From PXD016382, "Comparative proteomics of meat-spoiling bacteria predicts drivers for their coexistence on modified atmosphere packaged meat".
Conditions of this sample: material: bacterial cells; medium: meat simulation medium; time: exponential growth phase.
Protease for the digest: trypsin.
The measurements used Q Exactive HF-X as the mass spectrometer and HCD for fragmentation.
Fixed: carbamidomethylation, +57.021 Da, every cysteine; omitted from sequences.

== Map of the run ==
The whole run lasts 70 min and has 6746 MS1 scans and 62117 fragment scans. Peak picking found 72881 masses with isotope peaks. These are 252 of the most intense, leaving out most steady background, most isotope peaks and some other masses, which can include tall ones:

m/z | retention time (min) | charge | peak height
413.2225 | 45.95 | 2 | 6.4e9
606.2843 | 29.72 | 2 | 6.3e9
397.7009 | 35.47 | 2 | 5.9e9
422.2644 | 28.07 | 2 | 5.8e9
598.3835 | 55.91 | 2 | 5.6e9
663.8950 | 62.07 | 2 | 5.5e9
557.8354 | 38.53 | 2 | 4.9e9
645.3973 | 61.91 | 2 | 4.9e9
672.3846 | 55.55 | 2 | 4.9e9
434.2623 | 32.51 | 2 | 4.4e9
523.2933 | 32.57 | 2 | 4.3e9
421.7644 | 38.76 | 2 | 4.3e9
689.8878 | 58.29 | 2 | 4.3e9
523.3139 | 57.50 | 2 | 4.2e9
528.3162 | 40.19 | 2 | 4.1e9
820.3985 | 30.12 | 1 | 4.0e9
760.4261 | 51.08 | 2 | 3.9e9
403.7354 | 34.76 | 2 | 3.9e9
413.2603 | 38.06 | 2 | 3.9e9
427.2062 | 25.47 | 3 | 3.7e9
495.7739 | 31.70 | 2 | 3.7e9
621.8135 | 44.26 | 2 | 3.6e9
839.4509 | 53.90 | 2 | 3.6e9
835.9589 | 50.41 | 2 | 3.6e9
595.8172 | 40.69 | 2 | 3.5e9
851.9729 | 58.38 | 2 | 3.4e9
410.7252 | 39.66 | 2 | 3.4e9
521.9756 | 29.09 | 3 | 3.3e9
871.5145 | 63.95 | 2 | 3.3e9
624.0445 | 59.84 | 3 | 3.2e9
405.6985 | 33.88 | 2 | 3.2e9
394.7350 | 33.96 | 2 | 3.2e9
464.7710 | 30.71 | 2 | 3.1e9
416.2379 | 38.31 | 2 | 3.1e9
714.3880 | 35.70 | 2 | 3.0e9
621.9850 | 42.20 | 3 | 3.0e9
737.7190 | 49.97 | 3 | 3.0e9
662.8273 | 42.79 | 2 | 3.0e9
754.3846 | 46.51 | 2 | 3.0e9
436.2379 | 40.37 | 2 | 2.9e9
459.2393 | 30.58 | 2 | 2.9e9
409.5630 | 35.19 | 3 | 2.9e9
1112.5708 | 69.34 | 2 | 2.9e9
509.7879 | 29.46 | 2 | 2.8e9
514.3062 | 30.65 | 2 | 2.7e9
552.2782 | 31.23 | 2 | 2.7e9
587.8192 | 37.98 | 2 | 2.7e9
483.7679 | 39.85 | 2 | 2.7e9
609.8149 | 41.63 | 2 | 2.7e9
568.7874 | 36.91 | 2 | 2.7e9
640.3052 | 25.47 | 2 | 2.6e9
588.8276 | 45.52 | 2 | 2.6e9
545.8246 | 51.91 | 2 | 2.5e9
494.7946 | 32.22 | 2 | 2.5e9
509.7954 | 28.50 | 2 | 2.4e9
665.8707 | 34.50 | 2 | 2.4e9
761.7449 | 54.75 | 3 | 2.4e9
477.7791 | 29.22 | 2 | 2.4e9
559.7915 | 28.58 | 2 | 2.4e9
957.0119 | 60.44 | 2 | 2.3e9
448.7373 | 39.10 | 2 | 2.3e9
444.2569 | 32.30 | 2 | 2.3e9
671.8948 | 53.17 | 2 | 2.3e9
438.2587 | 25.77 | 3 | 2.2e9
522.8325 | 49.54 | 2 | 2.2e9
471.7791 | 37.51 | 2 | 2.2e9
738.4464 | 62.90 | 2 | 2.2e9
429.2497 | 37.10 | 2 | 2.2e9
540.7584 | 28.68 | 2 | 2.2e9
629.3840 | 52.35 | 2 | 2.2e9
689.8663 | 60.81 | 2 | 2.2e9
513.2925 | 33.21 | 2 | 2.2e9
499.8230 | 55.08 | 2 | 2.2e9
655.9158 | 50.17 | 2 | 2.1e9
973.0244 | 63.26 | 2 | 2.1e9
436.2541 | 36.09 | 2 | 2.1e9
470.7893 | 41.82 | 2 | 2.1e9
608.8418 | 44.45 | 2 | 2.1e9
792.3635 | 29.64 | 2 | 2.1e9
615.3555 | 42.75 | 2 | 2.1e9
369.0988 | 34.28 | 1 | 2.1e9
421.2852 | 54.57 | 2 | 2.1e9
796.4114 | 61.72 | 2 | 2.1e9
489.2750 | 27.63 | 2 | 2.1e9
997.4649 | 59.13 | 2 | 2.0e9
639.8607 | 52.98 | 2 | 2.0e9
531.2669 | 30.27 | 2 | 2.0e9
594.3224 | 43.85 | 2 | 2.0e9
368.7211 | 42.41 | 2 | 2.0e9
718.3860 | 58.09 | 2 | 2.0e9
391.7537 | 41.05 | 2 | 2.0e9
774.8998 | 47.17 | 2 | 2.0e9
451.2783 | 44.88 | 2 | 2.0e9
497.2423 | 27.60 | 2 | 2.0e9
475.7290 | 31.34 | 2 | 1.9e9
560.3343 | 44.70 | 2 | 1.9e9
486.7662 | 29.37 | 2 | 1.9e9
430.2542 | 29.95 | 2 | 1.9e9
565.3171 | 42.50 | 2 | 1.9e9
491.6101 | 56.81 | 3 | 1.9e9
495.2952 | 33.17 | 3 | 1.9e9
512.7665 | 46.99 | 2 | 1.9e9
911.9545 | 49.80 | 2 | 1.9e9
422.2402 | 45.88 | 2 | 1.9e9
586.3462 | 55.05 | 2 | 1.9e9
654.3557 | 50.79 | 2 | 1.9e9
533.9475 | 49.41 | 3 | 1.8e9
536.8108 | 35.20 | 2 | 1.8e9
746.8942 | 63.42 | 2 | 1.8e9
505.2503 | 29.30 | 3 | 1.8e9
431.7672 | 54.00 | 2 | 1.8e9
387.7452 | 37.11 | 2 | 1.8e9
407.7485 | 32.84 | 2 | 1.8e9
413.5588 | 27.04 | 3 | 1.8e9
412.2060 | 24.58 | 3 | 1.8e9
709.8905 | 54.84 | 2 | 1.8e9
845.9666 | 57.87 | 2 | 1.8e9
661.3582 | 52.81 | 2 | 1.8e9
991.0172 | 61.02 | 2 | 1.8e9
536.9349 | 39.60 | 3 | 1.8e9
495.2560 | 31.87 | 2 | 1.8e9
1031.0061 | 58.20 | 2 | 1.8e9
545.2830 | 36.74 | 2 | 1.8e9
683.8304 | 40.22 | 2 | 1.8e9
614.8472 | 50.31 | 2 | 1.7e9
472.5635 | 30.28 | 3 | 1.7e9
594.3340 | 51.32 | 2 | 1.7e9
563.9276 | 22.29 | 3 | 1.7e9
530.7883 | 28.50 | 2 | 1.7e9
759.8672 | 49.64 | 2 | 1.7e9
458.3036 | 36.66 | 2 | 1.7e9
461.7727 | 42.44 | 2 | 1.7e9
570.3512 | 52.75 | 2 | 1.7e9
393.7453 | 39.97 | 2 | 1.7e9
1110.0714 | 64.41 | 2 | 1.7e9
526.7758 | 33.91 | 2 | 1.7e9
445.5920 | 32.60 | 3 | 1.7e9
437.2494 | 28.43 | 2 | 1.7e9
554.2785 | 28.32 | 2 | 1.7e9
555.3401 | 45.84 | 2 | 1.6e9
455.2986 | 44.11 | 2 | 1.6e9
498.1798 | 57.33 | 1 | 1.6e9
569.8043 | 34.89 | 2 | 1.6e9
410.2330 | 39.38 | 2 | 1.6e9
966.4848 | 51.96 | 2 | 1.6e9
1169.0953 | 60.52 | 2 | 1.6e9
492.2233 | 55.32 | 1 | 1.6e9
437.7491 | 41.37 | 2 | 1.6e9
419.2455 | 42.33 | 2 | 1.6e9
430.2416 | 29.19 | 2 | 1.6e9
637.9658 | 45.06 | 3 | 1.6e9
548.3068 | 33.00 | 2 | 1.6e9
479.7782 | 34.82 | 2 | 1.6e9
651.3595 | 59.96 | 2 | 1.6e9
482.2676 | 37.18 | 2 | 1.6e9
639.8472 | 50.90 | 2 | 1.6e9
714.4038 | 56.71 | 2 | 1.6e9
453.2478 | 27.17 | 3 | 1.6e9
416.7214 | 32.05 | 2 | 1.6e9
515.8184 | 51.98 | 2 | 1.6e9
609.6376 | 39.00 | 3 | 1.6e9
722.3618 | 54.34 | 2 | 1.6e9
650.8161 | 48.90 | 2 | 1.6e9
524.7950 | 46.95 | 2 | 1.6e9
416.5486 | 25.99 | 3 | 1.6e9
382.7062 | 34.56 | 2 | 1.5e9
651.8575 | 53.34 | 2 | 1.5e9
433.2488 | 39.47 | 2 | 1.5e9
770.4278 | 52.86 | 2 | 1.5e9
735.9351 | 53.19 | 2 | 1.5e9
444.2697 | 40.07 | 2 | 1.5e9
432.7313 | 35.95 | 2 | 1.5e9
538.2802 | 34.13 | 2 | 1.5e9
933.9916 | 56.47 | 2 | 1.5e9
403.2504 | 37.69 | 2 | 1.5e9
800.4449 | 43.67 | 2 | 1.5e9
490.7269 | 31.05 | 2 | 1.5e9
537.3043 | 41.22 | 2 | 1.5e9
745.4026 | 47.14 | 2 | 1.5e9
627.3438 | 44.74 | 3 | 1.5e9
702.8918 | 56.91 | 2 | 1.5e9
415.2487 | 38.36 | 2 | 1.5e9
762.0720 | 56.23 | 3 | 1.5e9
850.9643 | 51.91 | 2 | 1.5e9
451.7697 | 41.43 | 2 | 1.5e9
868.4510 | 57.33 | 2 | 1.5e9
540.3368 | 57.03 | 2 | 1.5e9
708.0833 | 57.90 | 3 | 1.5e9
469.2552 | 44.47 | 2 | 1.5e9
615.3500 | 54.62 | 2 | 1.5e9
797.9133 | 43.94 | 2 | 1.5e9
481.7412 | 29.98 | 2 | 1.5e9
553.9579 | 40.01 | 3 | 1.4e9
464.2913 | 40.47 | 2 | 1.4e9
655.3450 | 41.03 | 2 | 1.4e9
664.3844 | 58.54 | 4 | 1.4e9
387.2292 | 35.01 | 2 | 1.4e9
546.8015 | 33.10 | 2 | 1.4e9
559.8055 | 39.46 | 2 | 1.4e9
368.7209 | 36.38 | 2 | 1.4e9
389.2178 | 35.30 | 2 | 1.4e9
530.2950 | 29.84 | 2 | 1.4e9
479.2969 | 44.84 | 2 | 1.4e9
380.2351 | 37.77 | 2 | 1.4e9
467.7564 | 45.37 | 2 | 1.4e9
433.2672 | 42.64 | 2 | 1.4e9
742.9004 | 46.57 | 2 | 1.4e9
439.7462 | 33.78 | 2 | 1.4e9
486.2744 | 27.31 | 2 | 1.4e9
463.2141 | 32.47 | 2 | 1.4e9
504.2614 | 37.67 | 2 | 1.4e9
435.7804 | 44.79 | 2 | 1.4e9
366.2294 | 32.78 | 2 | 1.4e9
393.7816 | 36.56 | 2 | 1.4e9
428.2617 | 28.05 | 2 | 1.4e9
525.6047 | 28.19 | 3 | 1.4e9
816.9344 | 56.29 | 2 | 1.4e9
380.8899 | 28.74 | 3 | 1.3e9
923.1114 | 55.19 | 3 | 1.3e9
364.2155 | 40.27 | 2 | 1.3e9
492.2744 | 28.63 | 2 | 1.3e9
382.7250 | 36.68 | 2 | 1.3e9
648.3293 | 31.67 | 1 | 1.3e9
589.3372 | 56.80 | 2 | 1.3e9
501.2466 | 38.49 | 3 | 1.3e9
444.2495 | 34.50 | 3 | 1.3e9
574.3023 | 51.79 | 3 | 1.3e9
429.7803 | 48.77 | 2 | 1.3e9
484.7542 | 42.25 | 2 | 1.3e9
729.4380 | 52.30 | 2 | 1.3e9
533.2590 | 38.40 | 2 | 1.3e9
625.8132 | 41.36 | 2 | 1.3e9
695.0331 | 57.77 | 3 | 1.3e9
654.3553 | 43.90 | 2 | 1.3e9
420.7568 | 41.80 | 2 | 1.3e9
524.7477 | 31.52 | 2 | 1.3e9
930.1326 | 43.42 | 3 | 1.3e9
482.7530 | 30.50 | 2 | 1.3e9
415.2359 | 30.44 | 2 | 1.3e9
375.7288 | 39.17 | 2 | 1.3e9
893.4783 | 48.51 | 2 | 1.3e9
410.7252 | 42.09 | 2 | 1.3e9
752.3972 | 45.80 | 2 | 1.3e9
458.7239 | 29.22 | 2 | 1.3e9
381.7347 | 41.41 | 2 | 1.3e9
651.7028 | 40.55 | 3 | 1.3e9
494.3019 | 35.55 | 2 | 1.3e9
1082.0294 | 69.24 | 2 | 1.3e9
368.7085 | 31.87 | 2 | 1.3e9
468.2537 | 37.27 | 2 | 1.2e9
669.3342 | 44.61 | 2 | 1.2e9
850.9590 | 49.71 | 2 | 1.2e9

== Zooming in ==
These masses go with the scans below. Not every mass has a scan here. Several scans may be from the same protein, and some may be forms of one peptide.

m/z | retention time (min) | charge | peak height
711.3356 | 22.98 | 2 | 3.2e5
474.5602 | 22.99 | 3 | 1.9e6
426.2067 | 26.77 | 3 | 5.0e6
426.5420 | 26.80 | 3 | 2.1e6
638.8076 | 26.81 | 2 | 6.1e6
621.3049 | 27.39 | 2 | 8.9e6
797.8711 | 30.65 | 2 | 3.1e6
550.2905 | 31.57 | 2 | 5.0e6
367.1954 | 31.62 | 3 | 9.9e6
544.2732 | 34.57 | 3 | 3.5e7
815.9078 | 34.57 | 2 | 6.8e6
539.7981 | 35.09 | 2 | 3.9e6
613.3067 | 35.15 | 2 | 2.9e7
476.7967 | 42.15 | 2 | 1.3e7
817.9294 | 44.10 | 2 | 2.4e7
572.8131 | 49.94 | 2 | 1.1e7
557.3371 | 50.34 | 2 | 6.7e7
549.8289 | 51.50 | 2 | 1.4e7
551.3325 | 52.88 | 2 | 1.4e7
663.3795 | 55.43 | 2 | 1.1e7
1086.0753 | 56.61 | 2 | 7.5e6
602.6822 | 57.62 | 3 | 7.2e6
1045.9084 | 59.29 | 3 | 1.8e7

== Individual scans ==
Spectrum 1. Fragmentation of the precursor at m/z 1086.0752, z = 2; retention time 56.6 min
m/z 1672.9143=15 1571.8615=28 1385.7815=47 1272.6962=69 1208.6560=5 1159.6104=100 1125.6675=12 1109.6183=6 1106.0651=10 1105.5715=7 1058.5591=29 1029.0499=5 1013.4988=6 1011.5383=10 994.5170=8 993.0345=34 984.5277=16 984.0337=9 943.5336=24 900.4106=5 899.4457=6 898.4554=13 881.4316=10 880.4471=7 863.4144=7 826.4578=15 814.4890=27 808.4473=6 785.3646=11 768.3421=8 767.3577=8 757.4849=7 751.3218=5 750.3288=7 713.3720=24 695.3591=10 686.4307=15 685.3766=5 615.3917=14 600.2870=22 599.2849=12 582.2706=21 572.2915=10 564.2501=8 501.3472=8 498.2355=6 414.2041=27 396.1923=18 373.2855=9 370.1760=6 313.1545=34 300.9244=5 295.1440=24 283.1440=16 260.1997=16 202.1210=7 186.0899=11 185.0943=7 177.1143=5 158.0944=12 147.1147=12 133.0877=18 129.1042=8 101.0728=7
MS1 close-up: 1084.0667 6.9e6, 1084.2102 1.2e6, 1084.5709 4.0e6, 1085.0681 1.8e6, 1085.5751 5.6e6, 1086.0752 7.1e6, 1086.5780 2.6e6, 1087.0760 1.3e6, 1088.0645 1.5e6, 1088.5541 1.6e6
Sequence: NAPSQTWLITDEGAANQILK via the M+1 peak (99%)
Peak assignments: immonium Q (101.0728), y1-H2O (129.1042), y1 (147.1147), a2 (158.0944), PS internal (185.0943), b2 (186.0899), y2 (260.1997), b3 (283.1440), PSQ-H2O internal (295.1440), PSQ internal (313.1545), b4 (370.1760), y3 (373.2855), PSQT internal (414.2041), b5 (498.2355), y4 (501.3472), b6 (599.2849), PSQTW internal (600.2870), y5 (615.3917), y6 (686.4307), PSQTWL internal (713.3720), b7-H2O (767.3577), b7-NH3 (768.3421), b7 (785.3646), y8 (814.4890), b8-H2O (880.4471), b8-NH3 (881.4316), b8 (898.4554), y9 (943.5336), y18-H2O++ (984.0337), y18-NH3++ (984.5277), y18++ (993.0345), b9-NH3 (994.5170), b9 (1011.5383), y10 (1058.5591), y11 (1159.6104), y12 (1272.6962), y13 (1385.7815), y14 (1571.8615), y15 (1672.9143)

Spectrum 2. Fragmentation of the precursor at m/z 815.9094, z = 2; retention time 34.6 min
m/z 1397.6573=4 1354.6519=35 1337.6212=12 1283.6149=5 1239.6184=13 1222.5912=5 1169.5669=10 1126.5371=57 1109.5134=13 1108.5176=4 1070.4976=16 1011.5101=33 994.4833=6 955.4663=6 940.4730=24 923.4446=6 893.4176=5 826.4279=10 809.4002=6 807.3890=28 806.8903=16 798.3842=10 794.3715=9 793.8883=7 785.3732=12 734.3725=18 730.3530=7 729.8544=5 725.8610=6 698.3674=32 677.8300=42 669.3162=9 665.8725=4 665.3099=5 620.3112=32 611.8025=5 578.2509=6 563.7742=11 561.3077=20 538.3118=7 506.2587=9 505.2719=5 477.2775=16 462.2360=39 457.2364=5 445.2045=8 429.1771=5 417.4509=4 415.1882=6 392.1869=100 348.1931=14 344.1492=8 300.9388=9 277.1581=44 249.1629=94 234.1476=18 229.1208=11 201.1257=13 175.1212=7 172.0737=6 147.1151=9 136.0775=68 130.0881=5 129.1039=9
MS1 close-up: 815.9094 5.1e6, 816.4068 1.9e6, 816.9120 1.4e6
Sequence: YLDIDANQHVNNSK (99%)
Peak assignments: y1-H2O (129.1039), y1-NH3 (130.0881), immonium Y (136.0775), y1 (147.1151), LD-CO internal (201.1257), LD internal (229.1208), y2 (234.1476), a2 (249.1629), b2 (277.1581), DID internal (344.1492), y3 (348.1931), b3 (392.1869), DIDA internal (415.1882), DANQ internal (429.1771), LDID internal (457.2364), y4 (462.2360), a4 (477.2775), b4 (505.2719), y9++ (506.2587), y5 (561.3077), y10++ (563.7742), y11-NH3++ (611.8025), y11++ (620.3112), y12-NH3++ (669.3162), y12++ (677.8300), y6 (698.3674), y13-NH3++ (725.8610), y13++ (734.3725), precursor-NH3++ (807.3890), y7-NH3 (809.4002), y7 (826.4279), y8-NH3 (923.4446), y8 (940.4730), y9-NH3 (994.4833), y9 (1011.5101), b9 (1070.4976), y10-H2O (1108.5176), y10-NH3 (1109.5134), y10 (1126.5371), b10 (1169.5669), y11-NH3 (1222.5912), y11 (1239.6184), b11 (1283.6149), y12-NH3 (1337.6212), y12 (1354.6519), b12 (1397.6573)

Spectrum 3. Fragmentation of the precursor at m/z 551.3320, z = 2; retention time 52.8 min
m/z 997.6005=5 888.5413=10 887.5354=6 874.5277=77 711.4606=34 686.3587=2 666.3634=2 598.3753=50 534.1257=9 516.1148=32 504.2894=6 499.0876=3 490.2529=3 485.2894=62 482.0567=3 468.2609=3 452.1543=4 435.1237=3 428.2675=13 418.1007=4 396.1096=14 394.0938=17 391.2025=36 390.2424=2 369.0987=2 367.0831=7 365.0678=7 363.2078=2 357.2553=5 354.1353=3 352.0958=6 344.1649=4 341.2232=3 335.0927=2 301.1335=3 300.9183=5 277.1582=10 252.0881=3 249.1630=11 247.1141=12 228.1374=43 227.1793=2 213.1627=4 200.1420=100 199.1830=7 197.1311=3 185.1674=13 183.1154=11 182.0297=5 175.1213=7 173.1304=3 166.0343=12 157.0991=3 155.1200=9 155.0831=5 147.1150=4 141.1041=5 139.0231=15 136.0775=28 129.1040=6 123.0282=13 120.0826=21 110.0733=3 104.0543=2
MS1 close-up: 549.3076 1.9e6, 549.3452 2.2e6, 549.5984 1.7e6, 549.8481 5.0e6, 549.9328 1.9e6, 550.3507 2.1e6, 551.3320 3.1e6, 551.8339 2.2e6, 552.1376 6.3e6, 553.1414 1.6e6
Sequence: NIYLLGPVGR (99%)
Peak assignments: VG-CO internal (129.1040), immonium Y (136.0775), GP internal (155.0831), VG internal (157.0991), y1 (175.1213), PV internal (197.1311), LL-CO internal (199.1830), a2 (200.1420), LL internal (227.1793), b2 (228.1374), IY-CO internal (249.1630), IY internal (277.1582), a3 (363.2078), IYL internal (390.2424), b3 (391.2025), y4 (428.2675), y5-NH3 (468.2609), y5 (485.2894), b4 (504.2894), y6 (598.3753), y7 (711.4606), y8 (874.5277)

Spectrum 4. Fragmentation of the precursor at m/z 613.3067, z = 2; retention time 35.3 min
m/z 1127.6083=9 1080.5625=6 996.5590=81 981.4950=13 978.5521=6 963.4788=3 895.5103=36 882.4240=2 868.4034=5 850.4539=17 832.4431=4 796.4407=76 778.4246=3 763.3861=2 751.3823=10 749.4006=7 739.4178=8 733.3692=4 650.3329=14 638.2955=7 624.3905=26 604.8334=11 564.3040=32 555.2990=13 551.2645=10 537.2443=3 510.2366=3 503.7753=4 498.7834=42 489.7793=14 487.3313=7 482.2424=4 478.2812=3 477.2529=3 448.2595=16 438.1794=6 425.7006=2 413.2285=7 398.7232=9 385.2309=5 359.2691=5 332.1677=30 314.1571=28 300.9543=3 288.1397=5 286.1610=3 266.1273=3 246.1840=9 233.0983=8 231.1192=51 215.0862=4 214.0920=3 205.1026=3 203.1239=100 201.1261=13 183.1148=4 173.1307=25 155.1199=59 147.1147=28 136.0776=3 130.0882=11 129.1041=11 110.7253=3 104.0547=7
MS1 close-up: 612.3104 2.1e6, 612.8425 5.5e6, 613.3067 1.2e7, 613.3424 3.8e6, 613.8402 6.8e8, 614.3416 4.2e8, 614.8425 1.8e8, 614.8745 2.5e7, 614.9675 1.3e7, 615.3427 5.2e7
Sequence: EVAYGNMVQSK (50%) / another sequence or form (50%)
Peak assignments: immonium M (104.0547), y1-NH3 (130.0882), immonium Y (136.0776), y1 (147.1147), a2 (201.1261), y7 (763.3861)

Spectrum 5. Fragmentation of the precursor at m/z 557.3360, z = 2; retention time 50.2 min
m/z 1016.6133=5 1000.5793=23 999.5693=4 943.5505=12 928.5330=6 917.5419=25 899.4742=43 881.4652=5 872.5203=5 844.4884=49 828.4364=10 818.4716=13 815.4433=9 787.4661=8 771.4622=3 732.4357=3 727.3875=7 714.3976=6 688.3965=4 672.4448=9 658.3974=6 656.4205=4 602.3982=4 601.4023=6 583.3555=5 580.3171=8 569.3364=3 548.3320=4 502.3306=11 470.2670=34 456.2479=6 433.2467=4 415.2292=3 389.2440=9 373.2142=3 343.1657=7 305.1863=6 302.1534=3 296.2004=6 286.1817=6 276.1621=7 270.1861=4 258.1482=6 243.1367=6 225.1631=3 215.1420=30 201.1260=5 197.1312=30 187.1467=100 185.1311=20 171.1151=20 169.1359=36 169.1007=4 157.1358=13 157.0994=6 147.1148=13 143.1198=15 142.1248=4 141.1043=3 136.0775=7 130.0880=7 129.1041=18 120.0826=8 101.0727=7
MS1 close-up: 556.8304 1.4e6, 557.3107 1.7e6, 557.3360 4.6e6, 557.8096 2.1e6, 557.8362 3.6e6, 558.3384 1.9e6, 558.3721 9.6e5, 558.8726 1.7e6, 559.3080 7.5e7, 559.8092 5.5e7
Sequence: LGVGDAVLLEK (99%)
Peak assignments: y1-H2O (129.1041), y1-NH3 (130.0880), a2 (143.1198), y1 (147.1148), b2 (171.1151), y2-H2O (258.1482), b3 (270.1861), y2 (276.1621), VGDA internal (343.1657), y3 (389.2440), y4 (502.3306), precursor-H2O++ (548.3320), y5 (601.4023), y6 (672.4448), y7 (787.4661), y8 (844.4884), y9 (943.5505), y10 (1000.5793)
Likely co-fragmented peptide: IALTMLPPEK [z=2] - b2 (185.1311), y3 (373.2142), y4 (470.2670), y5 (583.3555), y6 (714.3976), y7 (815.4433), y8 (928.5330), y9 (999.5693)

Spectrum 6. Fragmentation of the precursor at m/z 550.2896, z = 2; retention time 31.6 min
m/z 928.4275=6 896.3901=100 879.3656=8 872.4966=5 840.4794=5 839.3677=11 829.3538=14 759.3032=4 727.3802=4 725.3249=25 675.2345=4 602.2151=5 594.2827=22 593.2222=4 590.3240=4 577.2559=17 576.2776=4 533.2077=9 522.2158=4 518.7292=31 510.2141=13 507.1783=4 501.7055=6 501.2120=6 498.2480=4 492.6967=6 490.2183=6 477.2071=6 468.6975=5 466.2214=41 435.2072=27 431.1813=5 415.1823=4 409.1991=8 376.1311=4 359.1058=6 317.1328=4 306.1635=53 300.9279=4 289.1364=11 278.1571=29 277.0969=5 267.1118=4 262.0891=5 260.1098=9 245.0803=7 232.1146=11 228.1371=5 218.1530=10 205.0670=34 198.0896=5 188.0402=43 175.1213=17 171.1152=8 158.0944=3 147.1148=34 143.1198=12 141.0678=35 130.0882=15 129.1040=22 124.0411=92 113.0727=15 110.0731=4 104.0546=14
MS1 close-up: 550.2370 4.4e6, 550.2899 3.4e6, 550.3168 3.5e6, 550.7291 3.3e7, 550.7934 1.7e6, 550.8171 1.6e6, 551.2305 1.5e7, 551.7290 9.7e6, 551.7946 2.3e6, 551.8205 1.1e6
Sequence: CVLHSIGDAK (90%)
Peak assignments: immonium H (110.0731), y1-H2O (129.1040), y1-NH3 (130.0882), y1 (147.1148), y2 (218.1530), a2 (232.1146), b2 (260.1098), y6 (590.3240), y7 (727.3802)
Likely co-fragmented peptide: GM[+15.9949]GNMQGMMK [z=2] - b2 (205.0670), b3 (262.0891), y2 (278.1571), b4 (376.1311), y3 (409.1991), y4 (466.2214), b5 (507.1783), y5 (594.2827), y6 (725.3249), y7 (839.3677), y8 (896.3901)

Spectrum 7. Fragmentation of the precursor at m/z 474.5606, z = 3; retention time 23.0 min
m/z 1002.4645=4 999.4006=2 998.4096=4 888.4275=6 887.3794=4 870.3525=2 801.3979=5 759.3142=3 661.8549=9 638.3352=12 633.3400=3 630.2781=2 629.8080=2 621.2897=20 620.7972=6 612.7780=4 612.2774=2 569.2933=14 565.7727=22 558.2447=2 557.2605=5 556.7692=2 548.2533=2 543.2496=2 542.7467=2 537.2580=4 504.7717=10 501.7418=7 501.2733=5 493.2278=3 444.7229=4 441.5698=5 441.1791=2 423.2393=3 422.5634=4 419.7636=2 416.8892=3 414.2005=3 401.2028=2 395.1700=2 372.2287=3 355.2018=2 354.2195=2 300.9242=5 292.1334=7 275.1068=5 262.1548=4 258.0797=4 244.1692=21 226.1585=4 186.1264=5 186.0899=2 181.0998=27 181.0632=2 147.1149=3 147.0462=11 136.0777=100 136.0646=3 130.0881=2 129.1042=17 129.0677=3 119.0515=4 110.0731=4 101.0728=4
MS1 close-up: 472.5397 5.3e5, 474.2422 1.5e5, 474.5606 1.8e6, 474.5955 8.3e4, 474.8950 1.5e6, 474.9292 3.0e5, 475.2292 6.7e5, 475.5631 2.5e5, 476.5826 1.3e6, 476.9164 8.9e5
Sequence: YQGANSYHEQPK (99%)
Peak assignments: immonium Q (101.0728), immonium H (110.0731), GA internal (129.0677), y1-H2O (129.1042), y1-NH3 (130.0881), immonium Y (136.0777), y1 (147.1149), QG internal (186.0899), y2-H2O (226.1585), y2 (244.1692), b2-NH3 (275.1068), b2 (292.1334), y3-H2O (354.2195), y3-NH3 (355.2018), y3 (372.2287), HEQ internal (395.1700), y6++ (401.2028), y7++ (444.7229), y8-NH3++ (493.2278), y4 (501.2733), y8++ (501.7418), y9++ (537.2580), y10-H2O++ (556.7692), y10-NH3++ (557.2605), y10++ (565.7727), y11-H2O++ (620.7972), y11-NH3++ (621.2897), y11++ (629.8080), y5 (638.3352), y6 (801.3979), y7 (888.4275)

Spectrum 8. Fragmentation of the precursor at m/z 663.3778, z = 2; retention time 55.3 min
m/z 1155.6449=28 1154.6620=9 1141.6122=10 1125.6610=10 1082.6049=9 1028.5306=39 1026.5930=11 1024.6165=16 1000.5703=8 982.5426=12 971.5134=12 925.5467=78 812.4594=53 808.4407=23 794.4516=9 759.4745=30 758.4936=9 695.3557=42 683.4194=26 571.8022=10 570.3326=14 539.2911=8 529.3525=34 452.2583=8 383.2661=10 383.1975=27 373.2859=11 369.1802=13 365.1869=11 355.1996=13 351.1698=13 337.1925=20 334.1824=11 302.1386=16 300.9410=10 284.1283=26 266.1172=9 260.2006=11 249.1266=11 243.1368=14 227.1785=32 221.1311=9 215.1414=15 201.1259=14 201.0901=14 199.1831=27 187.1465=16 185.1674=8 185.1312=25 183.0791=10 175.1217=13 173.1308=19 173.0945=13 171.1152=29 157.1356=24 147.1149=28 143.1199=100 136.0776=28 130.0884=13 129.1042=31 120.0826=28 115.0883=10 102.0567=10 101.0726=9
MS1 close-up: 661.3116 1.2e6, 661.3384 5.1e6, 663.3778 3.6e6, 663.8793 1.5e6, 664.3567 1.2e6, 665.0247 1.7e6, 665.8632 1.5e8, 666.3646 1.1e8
Sequence: ALIGYLGFNTTR (90%)
Peak assignments: immonium F (120.0826), immonium Y (136.0776), a2 (157.1356), y1 (175.1217), b2 (185.1312), y6 (695.3557), y7 (808.4407), y8 (971.5134), y9 (1028.5306), y10 (1141.6122)

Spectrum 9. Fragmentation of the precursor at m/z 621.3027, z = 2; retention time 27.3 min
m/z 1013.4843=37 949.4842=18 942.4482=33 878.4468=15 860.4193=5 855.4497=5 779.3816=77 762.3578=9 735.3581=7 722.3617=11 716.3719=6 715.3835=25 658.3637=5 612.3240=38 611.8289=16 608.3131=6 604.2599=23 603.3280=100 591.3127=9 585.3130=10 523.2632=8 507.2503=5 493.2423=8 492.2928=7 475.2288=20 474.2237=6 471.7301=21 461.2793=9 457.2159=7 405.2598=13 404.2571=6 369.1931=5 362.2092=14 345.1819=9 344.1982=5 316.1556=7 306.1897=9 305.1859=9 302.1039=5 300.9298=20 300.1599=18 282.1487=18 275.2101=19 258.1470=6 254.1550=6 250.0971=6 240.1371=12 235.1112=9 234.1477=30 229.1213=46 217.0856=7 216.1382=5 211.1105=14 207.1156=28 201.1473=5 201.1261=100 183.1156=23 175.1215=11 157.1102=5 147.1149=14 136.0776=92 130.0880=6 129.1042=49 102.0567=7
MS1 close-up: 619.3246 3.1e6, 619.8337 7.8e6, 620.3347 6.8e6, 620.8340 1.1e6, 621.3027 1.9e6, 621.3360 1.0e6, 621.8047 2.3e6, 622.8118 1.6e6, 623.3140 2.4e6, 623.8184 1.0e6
Sequence: EVAYGNM[+15.9949]VQSK (99%)
Peak assignments: a1 (102.0567), y1-H2O (129.1042), y1-NH3 (130.0880), immonium Y (136.0776), y1 (147.1149), a2 (201.1261), AY-CO internal (207.1156), b2-H2O (211.1105), y2-H2O (216.1382), b2 (229.1213), y2 (234.1477), AY internal (235.1112), b3-H2O (282.1487), b3 (300.1599), y3-H2O (344.1982), y3-NH3 (345.1819), y3 (362.2092), y4 (461.2793), y8++ (471.7301), y9++ (507.2503), y5 (608.3131), y6-CH4SO (658.3637), y7-CH4SO (715.3835), y6 (722.3617), y7-NH3 (762.3578), y7 (779.3816), y8-CH4SO (878.4468), y8 (942.4482), y9-CH4SO (949.4842), y9 (1013.4843)

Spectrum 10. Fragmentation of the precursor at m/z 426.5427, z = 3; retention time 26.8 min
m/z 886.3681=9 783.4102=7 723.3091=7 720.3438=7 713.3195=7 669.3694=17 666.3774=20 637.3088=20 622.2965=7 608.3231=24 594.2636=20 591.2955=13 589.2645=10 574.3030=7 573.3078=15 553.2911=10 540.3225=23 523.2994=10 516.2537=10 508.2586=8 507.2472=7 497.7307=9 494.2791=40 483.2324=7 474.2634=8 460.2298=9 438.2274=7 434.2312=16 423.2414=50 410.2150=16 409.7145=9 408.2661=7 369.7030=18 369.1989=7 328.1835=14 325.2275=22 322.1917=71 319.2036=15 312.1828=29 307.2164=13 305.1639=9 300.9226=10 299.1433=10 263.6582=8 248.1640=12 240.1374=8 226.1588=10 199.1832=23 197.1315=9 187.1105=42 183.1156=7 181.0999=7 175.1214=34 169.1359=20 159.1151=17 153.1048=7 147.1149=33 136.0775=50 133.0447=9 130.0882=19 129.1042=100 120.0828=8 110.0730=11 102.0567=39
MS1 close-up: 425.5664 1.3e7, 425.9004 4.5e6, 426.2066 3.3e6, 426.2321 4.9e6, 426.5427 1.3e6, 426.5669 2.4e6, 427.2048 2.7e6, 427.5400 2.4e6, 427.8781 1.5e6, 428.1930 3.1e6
Sequence: VKYYECDATK via the M+1 peak (99%)
Peak assignments: immonium E (102.0567), y1-H2O (129.1042), y1-NH3 (130.0882), immonium C(cam) (133.0447), immonium Y (136.0775), y1 (147.1149), y2 (248.1640), y3 (319.2036), y4 (434.2312), y5 (594.2636), y6 (723.3091), y7 (886.3681)

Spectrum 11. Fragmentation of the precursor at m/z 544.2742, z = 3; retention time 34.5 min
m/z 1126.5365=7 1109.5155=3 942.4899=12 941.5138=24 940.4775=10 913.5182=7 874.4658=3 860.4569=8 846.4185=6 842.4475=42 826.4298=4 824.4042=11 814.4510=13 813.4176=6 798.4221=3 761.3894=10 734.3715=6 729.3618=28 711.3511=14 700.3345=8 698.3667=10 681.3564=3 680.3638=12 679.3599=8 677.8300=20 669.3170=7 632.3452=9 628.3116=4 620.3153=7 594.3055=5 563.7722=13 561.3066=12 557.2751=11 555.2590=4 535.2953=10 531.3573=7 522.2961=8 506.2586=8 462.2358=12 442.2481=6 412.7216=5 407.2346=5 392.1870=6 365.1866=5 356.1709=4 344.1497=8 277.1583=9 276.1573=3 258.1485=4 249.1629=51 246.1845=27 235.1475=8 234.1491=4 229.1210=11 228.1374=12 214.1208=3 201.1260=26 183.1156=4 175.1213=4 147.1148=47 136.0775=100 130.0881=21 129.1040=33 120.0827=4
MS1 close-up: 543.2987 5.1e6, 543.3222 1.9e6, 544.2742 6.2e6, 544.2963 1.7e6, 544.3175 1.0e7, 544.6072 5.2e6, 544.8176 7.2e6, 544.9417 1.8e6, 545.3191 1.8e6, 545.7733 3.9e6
The same neutral mass as scan 2, at another charge and at about the same time. Shared peaks include scan 2's y7, y8, y9++, y10, y10++, y11++, y12++ and y13++.
Sequence: YLDIDANQHVNNSK (99%)
Peak assignments: y1-H2O (129.1040), y1-NH3 (130.0881), immonium Y (136.0775), y1 (147.1148), LD-CO internal (201.1260), VN internal (214.1208), LD internal (229.1210), y2 (234.1491), a2 (249.1629), b2 (277.1583), DID internal (344.1497), b3 (392.1870), y4 (462.2358), y9++ (506.2586), y10-NH3++ (555.2590), y5 (561.3066), y10++ (563.7722), y11++ (620.3153), y12-NH3++ (669.3170), y12++ (677.8300), y6 (698.3667), y13++ (734.3715), y7 (826.4298), y8 (940.4775), y10-NH3 (1109.5155), y10 (1126.5365)

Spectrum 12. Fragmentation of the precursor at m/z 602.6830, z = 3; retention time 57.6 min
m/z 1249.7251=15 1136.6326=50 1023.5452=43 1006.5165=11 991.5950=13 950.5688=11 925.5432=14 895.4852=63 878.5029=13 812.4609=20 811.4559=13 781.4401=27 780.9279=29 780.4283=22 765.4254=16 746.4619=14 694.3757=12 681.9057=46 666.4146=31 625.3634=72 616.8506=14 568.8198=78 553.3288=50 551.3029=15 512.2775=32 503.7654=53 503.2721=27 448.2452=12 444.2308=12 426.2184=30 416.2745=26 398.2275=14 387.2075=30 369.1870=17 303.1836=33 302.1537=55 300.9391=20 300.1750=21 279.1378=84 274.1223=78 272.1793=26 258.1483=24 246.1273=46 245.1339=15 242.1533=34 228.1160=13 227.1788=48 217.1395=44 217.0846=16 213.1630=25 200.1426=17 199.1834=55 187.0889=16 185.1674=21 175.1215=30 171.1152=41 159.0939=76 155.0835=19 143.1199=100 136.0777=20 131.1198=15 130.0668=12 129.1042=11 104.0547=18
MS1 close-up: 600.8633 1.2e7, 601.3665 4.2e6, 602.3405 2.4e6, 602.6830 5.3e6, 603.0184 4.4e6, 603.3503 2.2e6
Sequence: GLSWIILQNDIHIQR (99%)
Peak assignments: a2 (143.1199), immonium W (159.0939), b2 (171.1152), y1 (175.1215), II-CO internal (199.1834), II internal (227.1788), LQ internal (242.1533), SW-CO internal (246.1273), b3 (258.1483), WI-CO internal (272.1793), SW internal (274.1223), WI internal (300.1750), y2 (303.1836), LSW internal (387.2075), b4-H2O (426.2184), b4 (444.2308), y7++ (448.2452), y8-H2O++ (503.2721), y8-NH3++ (503.7654), y8++ (512.2775), y4 (553.3288), y9++ (568.8198), y10-NH3++ (616.8506), y10++ (625.3634), y5 (666.4146), y11++ (681.9057), y6 (781.4401), y7 (895.4852), y8-NH3 (1006.5165), y8 (1023.5452), y9 (1136.6326), y10 (1249.7251)

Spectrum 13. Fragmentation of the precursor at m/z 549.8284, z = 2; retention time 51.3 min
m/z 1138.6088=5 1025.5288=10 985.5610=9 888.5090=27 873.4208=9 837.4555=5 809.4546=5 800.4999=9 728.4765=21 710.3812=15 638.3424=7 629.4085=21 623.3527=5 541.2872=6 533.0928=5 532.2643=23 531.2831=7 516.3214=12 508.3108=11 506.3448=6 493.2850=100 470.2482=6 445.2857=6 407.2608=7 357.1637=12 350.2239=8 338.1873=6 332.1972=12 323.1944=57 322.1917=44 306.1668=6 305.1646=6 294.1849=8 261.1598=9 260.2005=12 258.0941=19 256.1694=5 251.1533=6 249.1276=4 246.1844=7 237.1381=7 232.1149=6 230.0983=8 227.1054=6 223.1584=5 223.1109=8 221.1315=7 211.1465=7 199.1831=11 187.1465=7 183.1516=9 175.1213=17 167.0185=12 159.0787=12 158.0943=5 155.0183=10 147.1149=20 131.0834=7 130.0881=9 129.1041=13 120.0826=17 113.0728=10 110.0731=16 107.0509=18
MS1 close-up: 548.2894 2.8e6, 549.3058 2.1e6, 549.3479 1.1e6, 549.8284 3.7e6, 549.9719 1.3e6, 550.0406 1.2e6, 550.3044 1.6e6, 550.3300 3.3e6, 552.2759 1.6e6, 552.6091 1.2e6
Sequence: IPCVLAIAGGK (99%)
Peak assignments: y1-H2O (129.1041), y1-NH3 (130.0881), y1 (147.1149), a2 (183.1516), b2 (211.1465), AIA internal (256.1694), y3 (261.1598), y4 (332.1972), PCV internal (357.1637), y5 (445.2857), b4 (470.2482), y10++ (493.2850), y6 (516.3214), PCVLA internal (541.2872), y7 (629.4085), y8 (728.4765), y9 (888.5090), y10 (985.5610)
Likely co-fragmented peptide: TGLVHISEVSDTFIK [z=3] - b2 (159.0787), y2 (260.2005), y5 (623.3527), y6 (710.3812), y7 (809.4546), b8 (837.4555), y9 (1025.5288), y10 (1138.6088)

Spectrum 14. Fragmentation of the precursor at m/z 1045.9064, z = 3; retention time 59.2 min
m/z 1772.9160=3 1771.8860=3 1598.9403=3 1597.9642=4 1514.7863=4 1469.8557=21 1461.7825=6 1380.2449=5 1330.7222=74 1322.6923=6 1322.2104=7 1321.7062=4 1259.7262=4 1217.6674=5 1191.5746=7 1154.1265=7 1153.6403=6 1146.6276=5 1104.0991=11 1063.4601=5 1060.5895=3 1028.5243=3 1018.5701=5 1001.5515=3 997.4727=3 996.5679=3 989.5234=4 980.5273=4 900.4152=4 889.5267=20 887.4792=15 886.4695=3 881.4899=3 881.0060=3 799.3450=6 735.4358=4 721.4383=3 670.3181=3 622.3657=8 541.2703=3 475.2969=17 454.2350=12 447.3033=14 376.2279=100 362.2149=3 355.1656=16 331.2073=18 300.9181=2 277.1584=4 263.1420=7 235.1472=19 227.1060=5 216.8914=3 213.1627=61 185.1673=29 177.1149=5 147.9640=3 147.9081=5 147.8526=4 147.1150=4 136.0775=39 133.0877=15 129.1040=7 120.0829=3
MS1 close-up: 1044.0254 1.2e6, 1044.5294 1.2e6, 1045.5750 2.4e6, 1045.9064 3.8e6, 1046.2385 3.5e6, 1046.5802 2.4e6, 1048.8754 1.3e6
Sequence: VLYVPEQVSEETYKPLLQEPAVFNTLK via the M+1 peak (99%)
Peak assignments: immonium F (120.0829), y1-H2O (129.1040), immonium Y (136.0775), y1 (147.1150), a2 (185.1673), b2 (213.1627), PE internal (227.1060), YV-CO internal (235.1472), YV internal (263.1420), LY internal (277.1584), PEQ internal (355.1656), b3 (376.2279), a4 (447.3033), VPEQ internal (454.2350), b4 (475.2969), PEQVS internal (541.2703), y5 (622.3657), PEQVSE internal (670.3181), y6 (721.4383), y13++ (735.4358), y15++ (881.0060), y8 (889.5267), y9-NH3 (1001.5515), y9 (1018.5701), y18++ (1060.5895), y19++ (1104.0991), y10 (1146.6276), y20++ (1153.6403), y21++ (1217.6674), y11 (1259.7262), b23-H2O++ (1321.7062), b23-NH3++ (1322.2104), b23++ (1330.7222), y24++ (1380.2449), y25++ (1461.7825), y13 (1469.8557), y14 (1597.9642)

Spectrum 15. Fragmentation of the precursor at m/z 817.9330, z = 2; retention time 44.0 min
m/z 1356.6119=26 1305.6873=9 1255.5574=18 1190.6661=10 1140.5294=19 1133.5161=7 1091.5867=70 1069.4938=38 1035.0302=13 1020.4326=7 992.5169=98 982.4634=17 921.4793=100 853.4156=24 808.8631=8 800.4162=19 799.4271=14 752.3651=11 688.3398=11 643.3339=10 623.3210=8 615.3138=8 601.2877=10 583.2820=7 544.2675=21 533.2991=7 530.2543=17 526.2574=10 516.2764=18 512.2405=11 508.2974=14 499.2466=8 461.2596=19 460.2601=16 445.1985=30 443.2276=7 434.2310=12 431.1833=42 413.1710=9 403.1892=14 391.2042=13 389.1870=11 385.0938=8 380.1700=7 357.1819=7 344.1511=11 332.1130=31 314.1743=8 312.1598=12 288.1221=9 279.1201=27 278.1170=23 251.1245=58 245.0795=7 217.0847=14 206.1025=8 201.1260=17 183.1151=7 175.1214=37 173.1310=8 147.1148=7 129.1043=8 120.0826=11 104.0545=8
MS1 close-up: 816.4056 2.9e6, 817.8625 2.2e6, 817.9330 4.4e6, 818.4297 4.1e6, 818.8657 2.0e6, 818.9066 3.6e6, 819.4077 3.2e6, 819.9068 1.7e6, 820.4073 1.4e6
Sequence: ISEDVVAPYQVEASK (99%)
Peak assignments: y1-H2O (129.1043), y1 (147.1148), a2 (173.1310), b2-H2O (183.1151), b2 (201.1260), EAS internal (288.1221), b3-H2O (312.1598), DVV internal (314.1743), SED internal (332.1130), EDV internal (344.1511), QVE internal (357.1819), PYQ internal (389.1870), YQV internal (391.2042), SEDV internal (431.1833), y4 (434.2310), b4 (445.1985), y5-NH3 (516.2764), b5-H2O (526.2574), y5 (533.2991), b5 (544.2675), b6 (643.3339), PYQVEA internal (688.3398), y8 (921.4793), y9 (992.5169), y10 (1091.5867), y11 (1190.6661), y12 (1305.6873)
Likely co-fragmented peptide: MFTDASETEDYAVR [z=2] - y1 (175.1214), b2 (279.1201), b3 (380.1700), y4 (508.2974), y5 (623.3210), y6 (752.3651), y7 (853.4156), y8 (982.4634), y9 (1069.4938), y10 (1140.5294), y11 (1255.5574), y12 (1356.6119)

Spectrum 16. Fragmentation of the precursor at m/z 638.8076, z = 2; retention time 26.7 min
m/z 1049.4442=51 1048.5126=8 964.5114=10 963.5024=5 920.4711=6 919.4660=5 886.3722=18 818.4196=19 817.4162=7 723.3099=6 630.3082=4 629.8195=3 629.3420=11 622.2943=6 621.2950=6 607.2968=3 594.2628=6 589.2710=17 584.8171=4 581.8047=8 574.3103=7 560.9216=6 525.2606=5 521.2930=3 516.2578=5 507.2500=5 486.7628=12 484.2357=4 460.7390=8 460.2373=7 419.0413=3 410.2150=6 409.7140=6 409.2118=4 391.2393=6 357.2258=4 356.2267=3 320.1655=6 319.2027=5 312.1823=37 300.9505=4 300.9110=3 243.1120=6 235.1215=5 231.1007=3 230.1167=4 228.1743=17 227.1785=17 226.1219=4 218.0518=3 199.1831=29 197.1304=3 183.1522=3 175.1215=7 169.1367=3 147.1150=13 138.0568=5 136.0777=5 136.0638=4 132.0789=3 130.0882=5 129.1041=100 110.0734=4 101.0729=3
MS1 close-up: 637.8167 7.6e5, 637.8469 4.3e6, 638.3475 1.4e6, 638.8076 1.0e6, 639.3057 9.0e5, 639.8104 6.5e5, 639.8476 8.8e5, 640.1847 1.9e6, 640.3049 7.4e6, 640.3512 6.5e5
Sequence: VKYYECDATK (99%)
Peak assignments: y1-H2O (129.1041), y1-NH3 (130.0882), immonium Y (136.0777), y1 (147.1150), b2 (228.1743), y3 (319.2027), b3 (391.2393), y9++ (589.2710), y5 (594.2628), y6 (723.3099), y7 (886.3722), y8 (1049.4442)

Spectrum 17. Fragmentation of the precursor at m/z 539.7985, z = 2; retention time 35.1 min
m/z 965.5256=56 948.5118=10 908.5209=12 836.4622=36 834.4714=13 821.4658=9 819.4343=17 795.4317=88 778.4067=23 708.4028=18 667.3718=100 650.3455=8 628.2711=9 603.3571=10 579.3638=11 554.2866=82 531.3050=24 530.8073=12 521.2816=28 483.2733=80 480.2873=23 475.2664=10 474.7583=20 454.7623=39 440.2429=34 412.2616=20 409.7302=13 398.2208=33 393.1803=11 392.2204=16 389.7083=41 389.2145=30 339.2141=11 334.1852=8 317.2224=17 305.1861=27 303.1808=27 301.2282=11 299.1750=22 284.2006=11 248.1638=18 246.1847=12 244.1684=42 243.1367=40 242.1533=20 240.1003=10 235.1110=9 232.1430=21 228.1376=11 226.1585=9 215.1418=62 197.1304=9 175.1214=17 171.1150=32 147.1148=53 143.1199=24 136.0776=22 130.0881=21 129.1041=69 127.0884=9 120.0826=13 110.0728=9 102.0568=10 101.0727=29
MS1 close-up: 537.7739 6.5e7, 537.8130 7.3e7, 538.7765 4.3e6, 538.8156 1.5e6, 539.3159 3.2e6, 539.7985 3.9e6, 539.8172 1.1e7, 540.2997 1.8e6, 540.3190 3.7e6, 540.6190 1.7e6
Sequence: IEQEVYAVK (99%)
Peak assignments: immonium Q (101.0727), immonium E (102.0568), y1-H2O (129.1041), y1-NH3 (130.0881), immonium Y (136.0776), y1 (147.1148), a2 (215.1418), b2 (243.1367), y2 (246.1847), y3 (317.2224), y7-H2O++ (409.7302), y4 (480.2873), y5 (579.3638), y6 (708.4028), y7-NH3 (819.4343), y7 (836.4622)
Likely co-fragmented peptide: IGIQLNHAGR [z=2] - b2 (171.1150), y1 (175.1214), y2 (232.1430), b3 (284.2006), y3 (303.1808), b4 (412.2616), y4 (440.2429), y5 (554.2866), y6 (667.3718), y7 (795.4317), y8 (908.5209)

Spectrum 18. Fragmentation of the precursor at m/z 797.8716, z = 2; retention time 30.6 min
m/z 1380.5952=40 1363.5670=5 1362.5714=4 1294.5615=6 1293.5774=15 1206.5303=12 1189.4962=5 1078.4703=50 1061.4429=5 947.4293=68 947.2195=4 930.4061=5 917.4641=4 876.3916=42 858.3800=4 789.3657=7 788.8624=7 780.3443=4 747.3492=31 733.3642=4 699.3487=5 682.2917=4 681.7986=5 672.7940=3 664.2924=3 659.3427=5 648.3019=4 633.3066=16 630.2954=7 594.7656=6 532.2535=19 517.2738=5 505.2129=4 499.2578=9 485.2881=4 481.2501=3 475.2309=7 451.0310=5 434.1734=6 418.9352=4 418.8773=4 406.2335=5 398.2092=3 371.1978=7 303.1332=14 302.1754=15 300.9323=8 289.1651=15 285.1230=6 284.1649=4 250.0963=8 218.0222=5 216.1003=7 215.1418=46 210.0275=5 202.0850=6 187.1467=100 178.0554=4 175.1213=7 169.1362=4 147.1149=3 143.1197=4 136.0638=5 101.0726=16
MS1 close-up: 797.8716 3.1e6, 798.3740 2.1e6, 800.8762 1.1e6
Sequence: TISSQMAENTGGENR (99%)
Peak assignments: immonium Q (101.0726), y1 (175.1213), a2 (187.1467), b2 (215.1418), SQ internal (216.1003), b3-H2O (284.1649), SSQ-H2O internal (285.1230), y2 (289.1651), b3 (302.1754), SSQ internal (303.1332), b4-H2O (371.1978), SSQM internal (434.1734), y4 (475.2309), b5-H2O (499.2578), y5 (532.2535), y11-H2O++ (594.7656), b6-H2O (630.2954), y6 (633.3066), y13-H2O++ (681.7986), y13-NH3++ (682.2917), y7 (747.3492), precursor-H2O++ (788.8624), precursor-H2O++ iso1 (789.3657), y8-H2O (858.3800), y8 (876.3916), y9-NH3 (930.4061), y9 (947.4293), y10-NH3 (1061.4429), y10 (1078.4703), y11-NH3 (1189.4962), y11 (1206.5303), y13-NH3 (1363.5670), y13 (1380.5952)

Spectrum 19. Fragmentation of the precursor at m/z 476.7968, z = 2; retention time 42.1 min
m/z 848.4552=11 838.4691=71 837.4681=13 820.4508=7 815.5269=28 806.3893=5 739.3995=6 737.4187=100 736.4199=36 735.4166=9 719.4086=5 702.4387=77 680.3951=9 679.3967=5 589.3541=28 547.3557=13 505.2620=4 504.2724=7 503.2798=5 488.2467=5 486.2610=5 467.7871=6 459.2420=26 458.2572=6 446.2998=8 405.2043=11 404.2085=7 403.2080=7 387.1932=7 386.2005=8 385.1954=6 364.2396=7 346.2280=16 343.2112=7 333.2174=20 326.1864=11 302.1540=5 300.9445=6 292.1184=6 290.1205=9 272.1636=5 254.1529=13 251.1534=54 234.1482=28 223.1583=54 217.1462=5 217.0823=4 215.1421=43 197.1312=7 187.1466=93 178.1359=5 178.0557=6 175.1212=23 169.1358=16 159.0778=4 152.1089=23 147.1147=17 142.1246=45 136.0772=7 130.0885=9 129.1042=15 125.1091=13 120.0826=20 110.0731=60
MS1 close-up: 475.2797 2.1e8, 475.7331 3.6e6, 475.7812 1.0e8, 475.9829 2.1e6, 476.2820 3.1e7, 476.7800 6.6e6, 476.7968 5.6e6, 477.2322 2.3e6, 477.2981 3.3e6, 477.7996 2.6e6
Sequence: HLIFVPAR (99%)
Peak assignments: immonium H (110.0731), immonium F (120.0826), y1 (175.1212), a2 (223.1583), b2 (251.1534), y3-NH3 (326.1864), y3 (343.2112), b3-H2O (346.2280), b3 (364.2396), precursor-H2O++ (467.7871), y5 (589.3541), y6 (702.4387), y7 (815.5269)
Likely co-fragmented peptide: LTGMTLVSK [z=2] - y1 (147.1147), b2 (215.1421), y2 (234.1482), b3 (272.1636), y3 (333.2174), b4 (403.2080), y4 (446.2998), y5 (547.3557), y7 (735.4166)

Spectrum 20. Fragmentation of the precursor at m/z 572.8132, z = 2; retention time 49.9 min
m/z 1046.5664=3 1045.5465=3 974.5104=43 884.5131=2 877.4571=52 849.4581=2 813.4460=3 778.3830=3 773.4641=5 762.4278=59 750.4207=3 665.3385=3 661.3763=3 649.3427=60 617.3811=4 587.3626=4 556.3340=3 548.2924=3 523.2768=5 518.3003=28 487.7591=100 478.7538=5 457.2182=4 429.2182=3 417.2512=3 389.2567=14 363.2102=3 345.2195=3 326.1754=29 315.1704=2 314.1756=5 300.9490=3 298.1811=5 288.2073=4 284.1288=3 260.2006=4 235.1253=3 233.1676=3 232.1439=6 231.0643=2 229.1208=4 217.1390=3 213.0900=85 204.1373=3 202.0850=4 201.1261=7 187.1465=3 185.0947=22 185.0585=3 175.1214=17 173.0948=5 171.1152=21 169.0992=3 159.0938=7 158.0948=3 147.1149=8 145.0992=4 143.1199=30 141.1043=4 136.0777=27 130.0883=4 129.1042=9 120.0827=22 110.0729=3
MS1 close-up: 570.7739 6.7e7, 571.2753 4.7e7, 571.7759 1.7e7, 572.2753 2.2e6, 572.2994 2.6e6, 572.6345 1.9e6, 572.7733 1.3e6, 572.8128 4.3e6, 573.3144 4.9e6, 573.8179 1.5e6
Sequence: VAPDIMETLR (99%)
Peak assignments: AP-CO internal (141.1043), a2 (143.1199), y1-NH3 (158.0948), AP internal (169.0992), b2 (171.1152), y1 (175.1214), PD-CO internal (185.0947), DI-CO internal (201.1261), PD internal (213.0900), DI internal (229.1208), APD internal (284.1288), y2 (288.2073), PDI internal (326.1754), y3 (389.2567), PDIM internal (457.2182), y8-H2O++ (478.7538), y8++ (487.7591), y4 (518.3003), y9++ (523.2768), y5 (649.3427), y6 (762.4278), y7 (877.4571), y8 (974.5104), y9 (1045.5465)

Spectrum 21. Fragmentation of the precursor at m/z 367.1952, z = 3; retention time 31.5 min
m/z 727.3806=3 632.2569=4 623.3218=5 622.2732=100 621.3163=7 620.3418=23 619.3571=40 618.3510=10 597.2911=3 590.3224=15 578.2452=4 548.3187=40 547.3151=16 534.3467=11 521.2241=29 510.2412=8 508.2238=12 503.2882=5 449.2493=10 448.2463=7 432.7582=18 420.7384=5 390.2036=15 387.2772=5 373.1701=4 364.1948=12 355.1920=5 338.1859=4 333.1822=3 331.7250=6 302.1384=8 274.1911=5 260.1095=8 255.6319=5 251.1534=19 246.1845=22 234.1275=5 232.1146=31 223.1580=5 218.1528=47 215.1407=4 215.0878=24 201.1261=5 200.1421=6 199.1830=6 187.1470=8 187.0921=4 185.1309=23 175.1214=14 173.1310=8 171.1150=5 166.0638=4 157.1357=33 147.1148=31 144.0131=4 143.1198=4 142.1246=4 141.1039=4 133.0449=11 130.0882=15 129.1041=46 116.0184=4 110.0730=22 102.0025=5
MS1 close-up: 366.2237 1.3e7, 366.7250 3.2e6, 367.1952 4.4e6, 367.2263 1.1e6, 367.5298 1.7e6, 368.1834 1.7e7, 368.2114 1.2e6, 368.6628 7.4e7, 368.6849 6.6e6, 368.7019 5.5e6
The same neutral mass as scan 6, at another charge and at about the same time. The peaks in common include scan 6's b2, y1, y2, y6 and y7.
Sequence: CVLHSIGDAK (99%)
Peak assignments: immonium H (110.0730), y1-H2O (129.1041), y1-NH3 (130.0882), a1 (133.0449), y1 (147.1148), y4-NH3++ (187.0921), y2-H2O (200.1421), y2-NH3 (201.1261), y2 (218.1528), a2 (232.1146), b4++ (255.6319), b2 (260.1095), y3 (333.1822), LHS internal (338.1859), y7-H2O++ (355.1920), y7++ (364.1948), y4 (390.2036), y8++ (420.7384), y5 (503.2882), y6 (590.3224), b5 (597.2911), y7 (727.3806)

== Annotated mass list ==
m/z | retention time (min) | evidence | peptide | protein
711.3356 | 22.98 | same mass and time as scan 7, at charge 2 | YQGANSYHEQPK | Peptide ABC transporter substrate-binding protein (A0AAW8RCR9)
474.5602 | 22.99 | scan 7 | YQGANSYHEQPK | Peptide ABC transporter substrate-binding protein (A0AAW8RCR9)
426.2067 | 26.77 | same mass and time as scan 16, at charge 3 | VKYYECDATK | Acyl-ACP thioesterase (A0A7Z8G517)
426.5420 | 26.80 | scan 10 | VKYYECDATK via the M+1 peak | Acyl-ACP thioesterase (A0A7Z8G517)
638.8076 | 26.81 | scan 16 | VKYYECDATK | Acyl-ACP thioesterase (A0A7Z8G517)
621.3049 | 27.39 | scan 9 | EVAYGNM[+15.9949]VQSK | Acyl-ACP thioesterase (A0A7Z8G517)
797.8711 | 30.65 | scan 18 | TISSQMAENTGGENR | SorC family transcriptional regulator (A0A2R7ZY99)
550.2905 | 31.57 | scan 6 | CVLHSIGDAK | SorC family transcriptional regulator (A0A2R7ZY99)
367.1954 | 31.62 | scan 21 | CVLHSIGDAK | SorC family transcriptional regulator (A0A2R7ZY99)
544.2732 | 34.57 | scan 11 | YLDIDANQHVNNSK | Acyl-ACP thioesterase (A0A7Z8G517)
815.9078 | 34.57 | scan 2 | YLDIDANQHVNNSK | Acyl-ACP thioesterase (A0A7Z8G517)
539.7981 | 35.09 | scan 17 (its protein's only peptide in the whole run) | IEQEVYAVK | thrB (rests on one peptide)
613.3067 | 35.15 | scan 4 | EVAYGNMVQSK (only a guess) | Acyl-ACP thioesterase (A0A7Z8G517), if the peptide is right
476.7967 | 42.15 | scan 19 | HLIFVPAR | SorC family transcriptional regulator (A0A2R7ZY99)
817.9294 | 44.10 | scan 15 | ISEDVVAPYQVEASK | Acyl-ACP thioesterase (A0A7Z8G517)
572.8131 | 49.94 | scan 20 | VAPDIMETLR | SorC family transcriptional regulator (A0A2R7ZY99)
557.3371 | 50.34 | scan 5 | LGVGDAVLLEK | Acyl-ACP thioesterase (A0A7Z8G517)
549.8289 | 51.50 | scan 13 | IPCVLAIAGGK | SorC family transcriptional regulator (A0A2R7ZY99)
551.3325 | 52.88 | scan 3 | NIYLLGPVGR | SorC family transcriptional regulator (A0A2R7ZY99)
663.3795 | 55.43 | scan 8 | ALIGYLGFNTTR | Peptide ABC transporter substrate-binding protein (A0AAW8RCR9)
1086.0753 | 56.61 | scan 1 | NAPSQTWLITDEGAANQILK via the M+1 peak | SorC family transcriptional regulator (A0A2R7ZY99)
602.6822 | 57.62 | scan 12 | GLSWIILQNDIHIQR | Acyl-ACP thioesterase (A0A7Z8G517)
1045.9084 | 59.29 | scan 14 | VLYVPEQVSEETYKPLLQEPAVFNTLK via the M+1 peak | SorC family transcriptional regulator (A0A2R7ZY99)

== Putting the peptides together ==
- Scans 1, 3, 6, 13, 14, 18, 19, 20 and 21: 8 peptides of SorC family transcriptional regulator (CKN69_00540, A0A2R7ZY99). These scans cover residues 12-21, 29-38, 171-178, 191-232, 239-248, 301-311 and 323-342 of its 346 residues.
- Scans 2, 5, 9, 10, 11, 12, 15 and 16: 6 peptides of Acyl-ACP thioesterase (CKN69_04045, A0A7Z8G517). These scans cover residues 12-21, 43-68, 124-138, 163-176 and 205-215 of its 251 residues. Scan 4 may belong here too.
- Scans 7 and 8: 2 peptides of Peptide ABC transporter substrate-binding protein (MX635_06290, A0AAW8RCR9). These scans cover residues 284-307 of its 549 residues.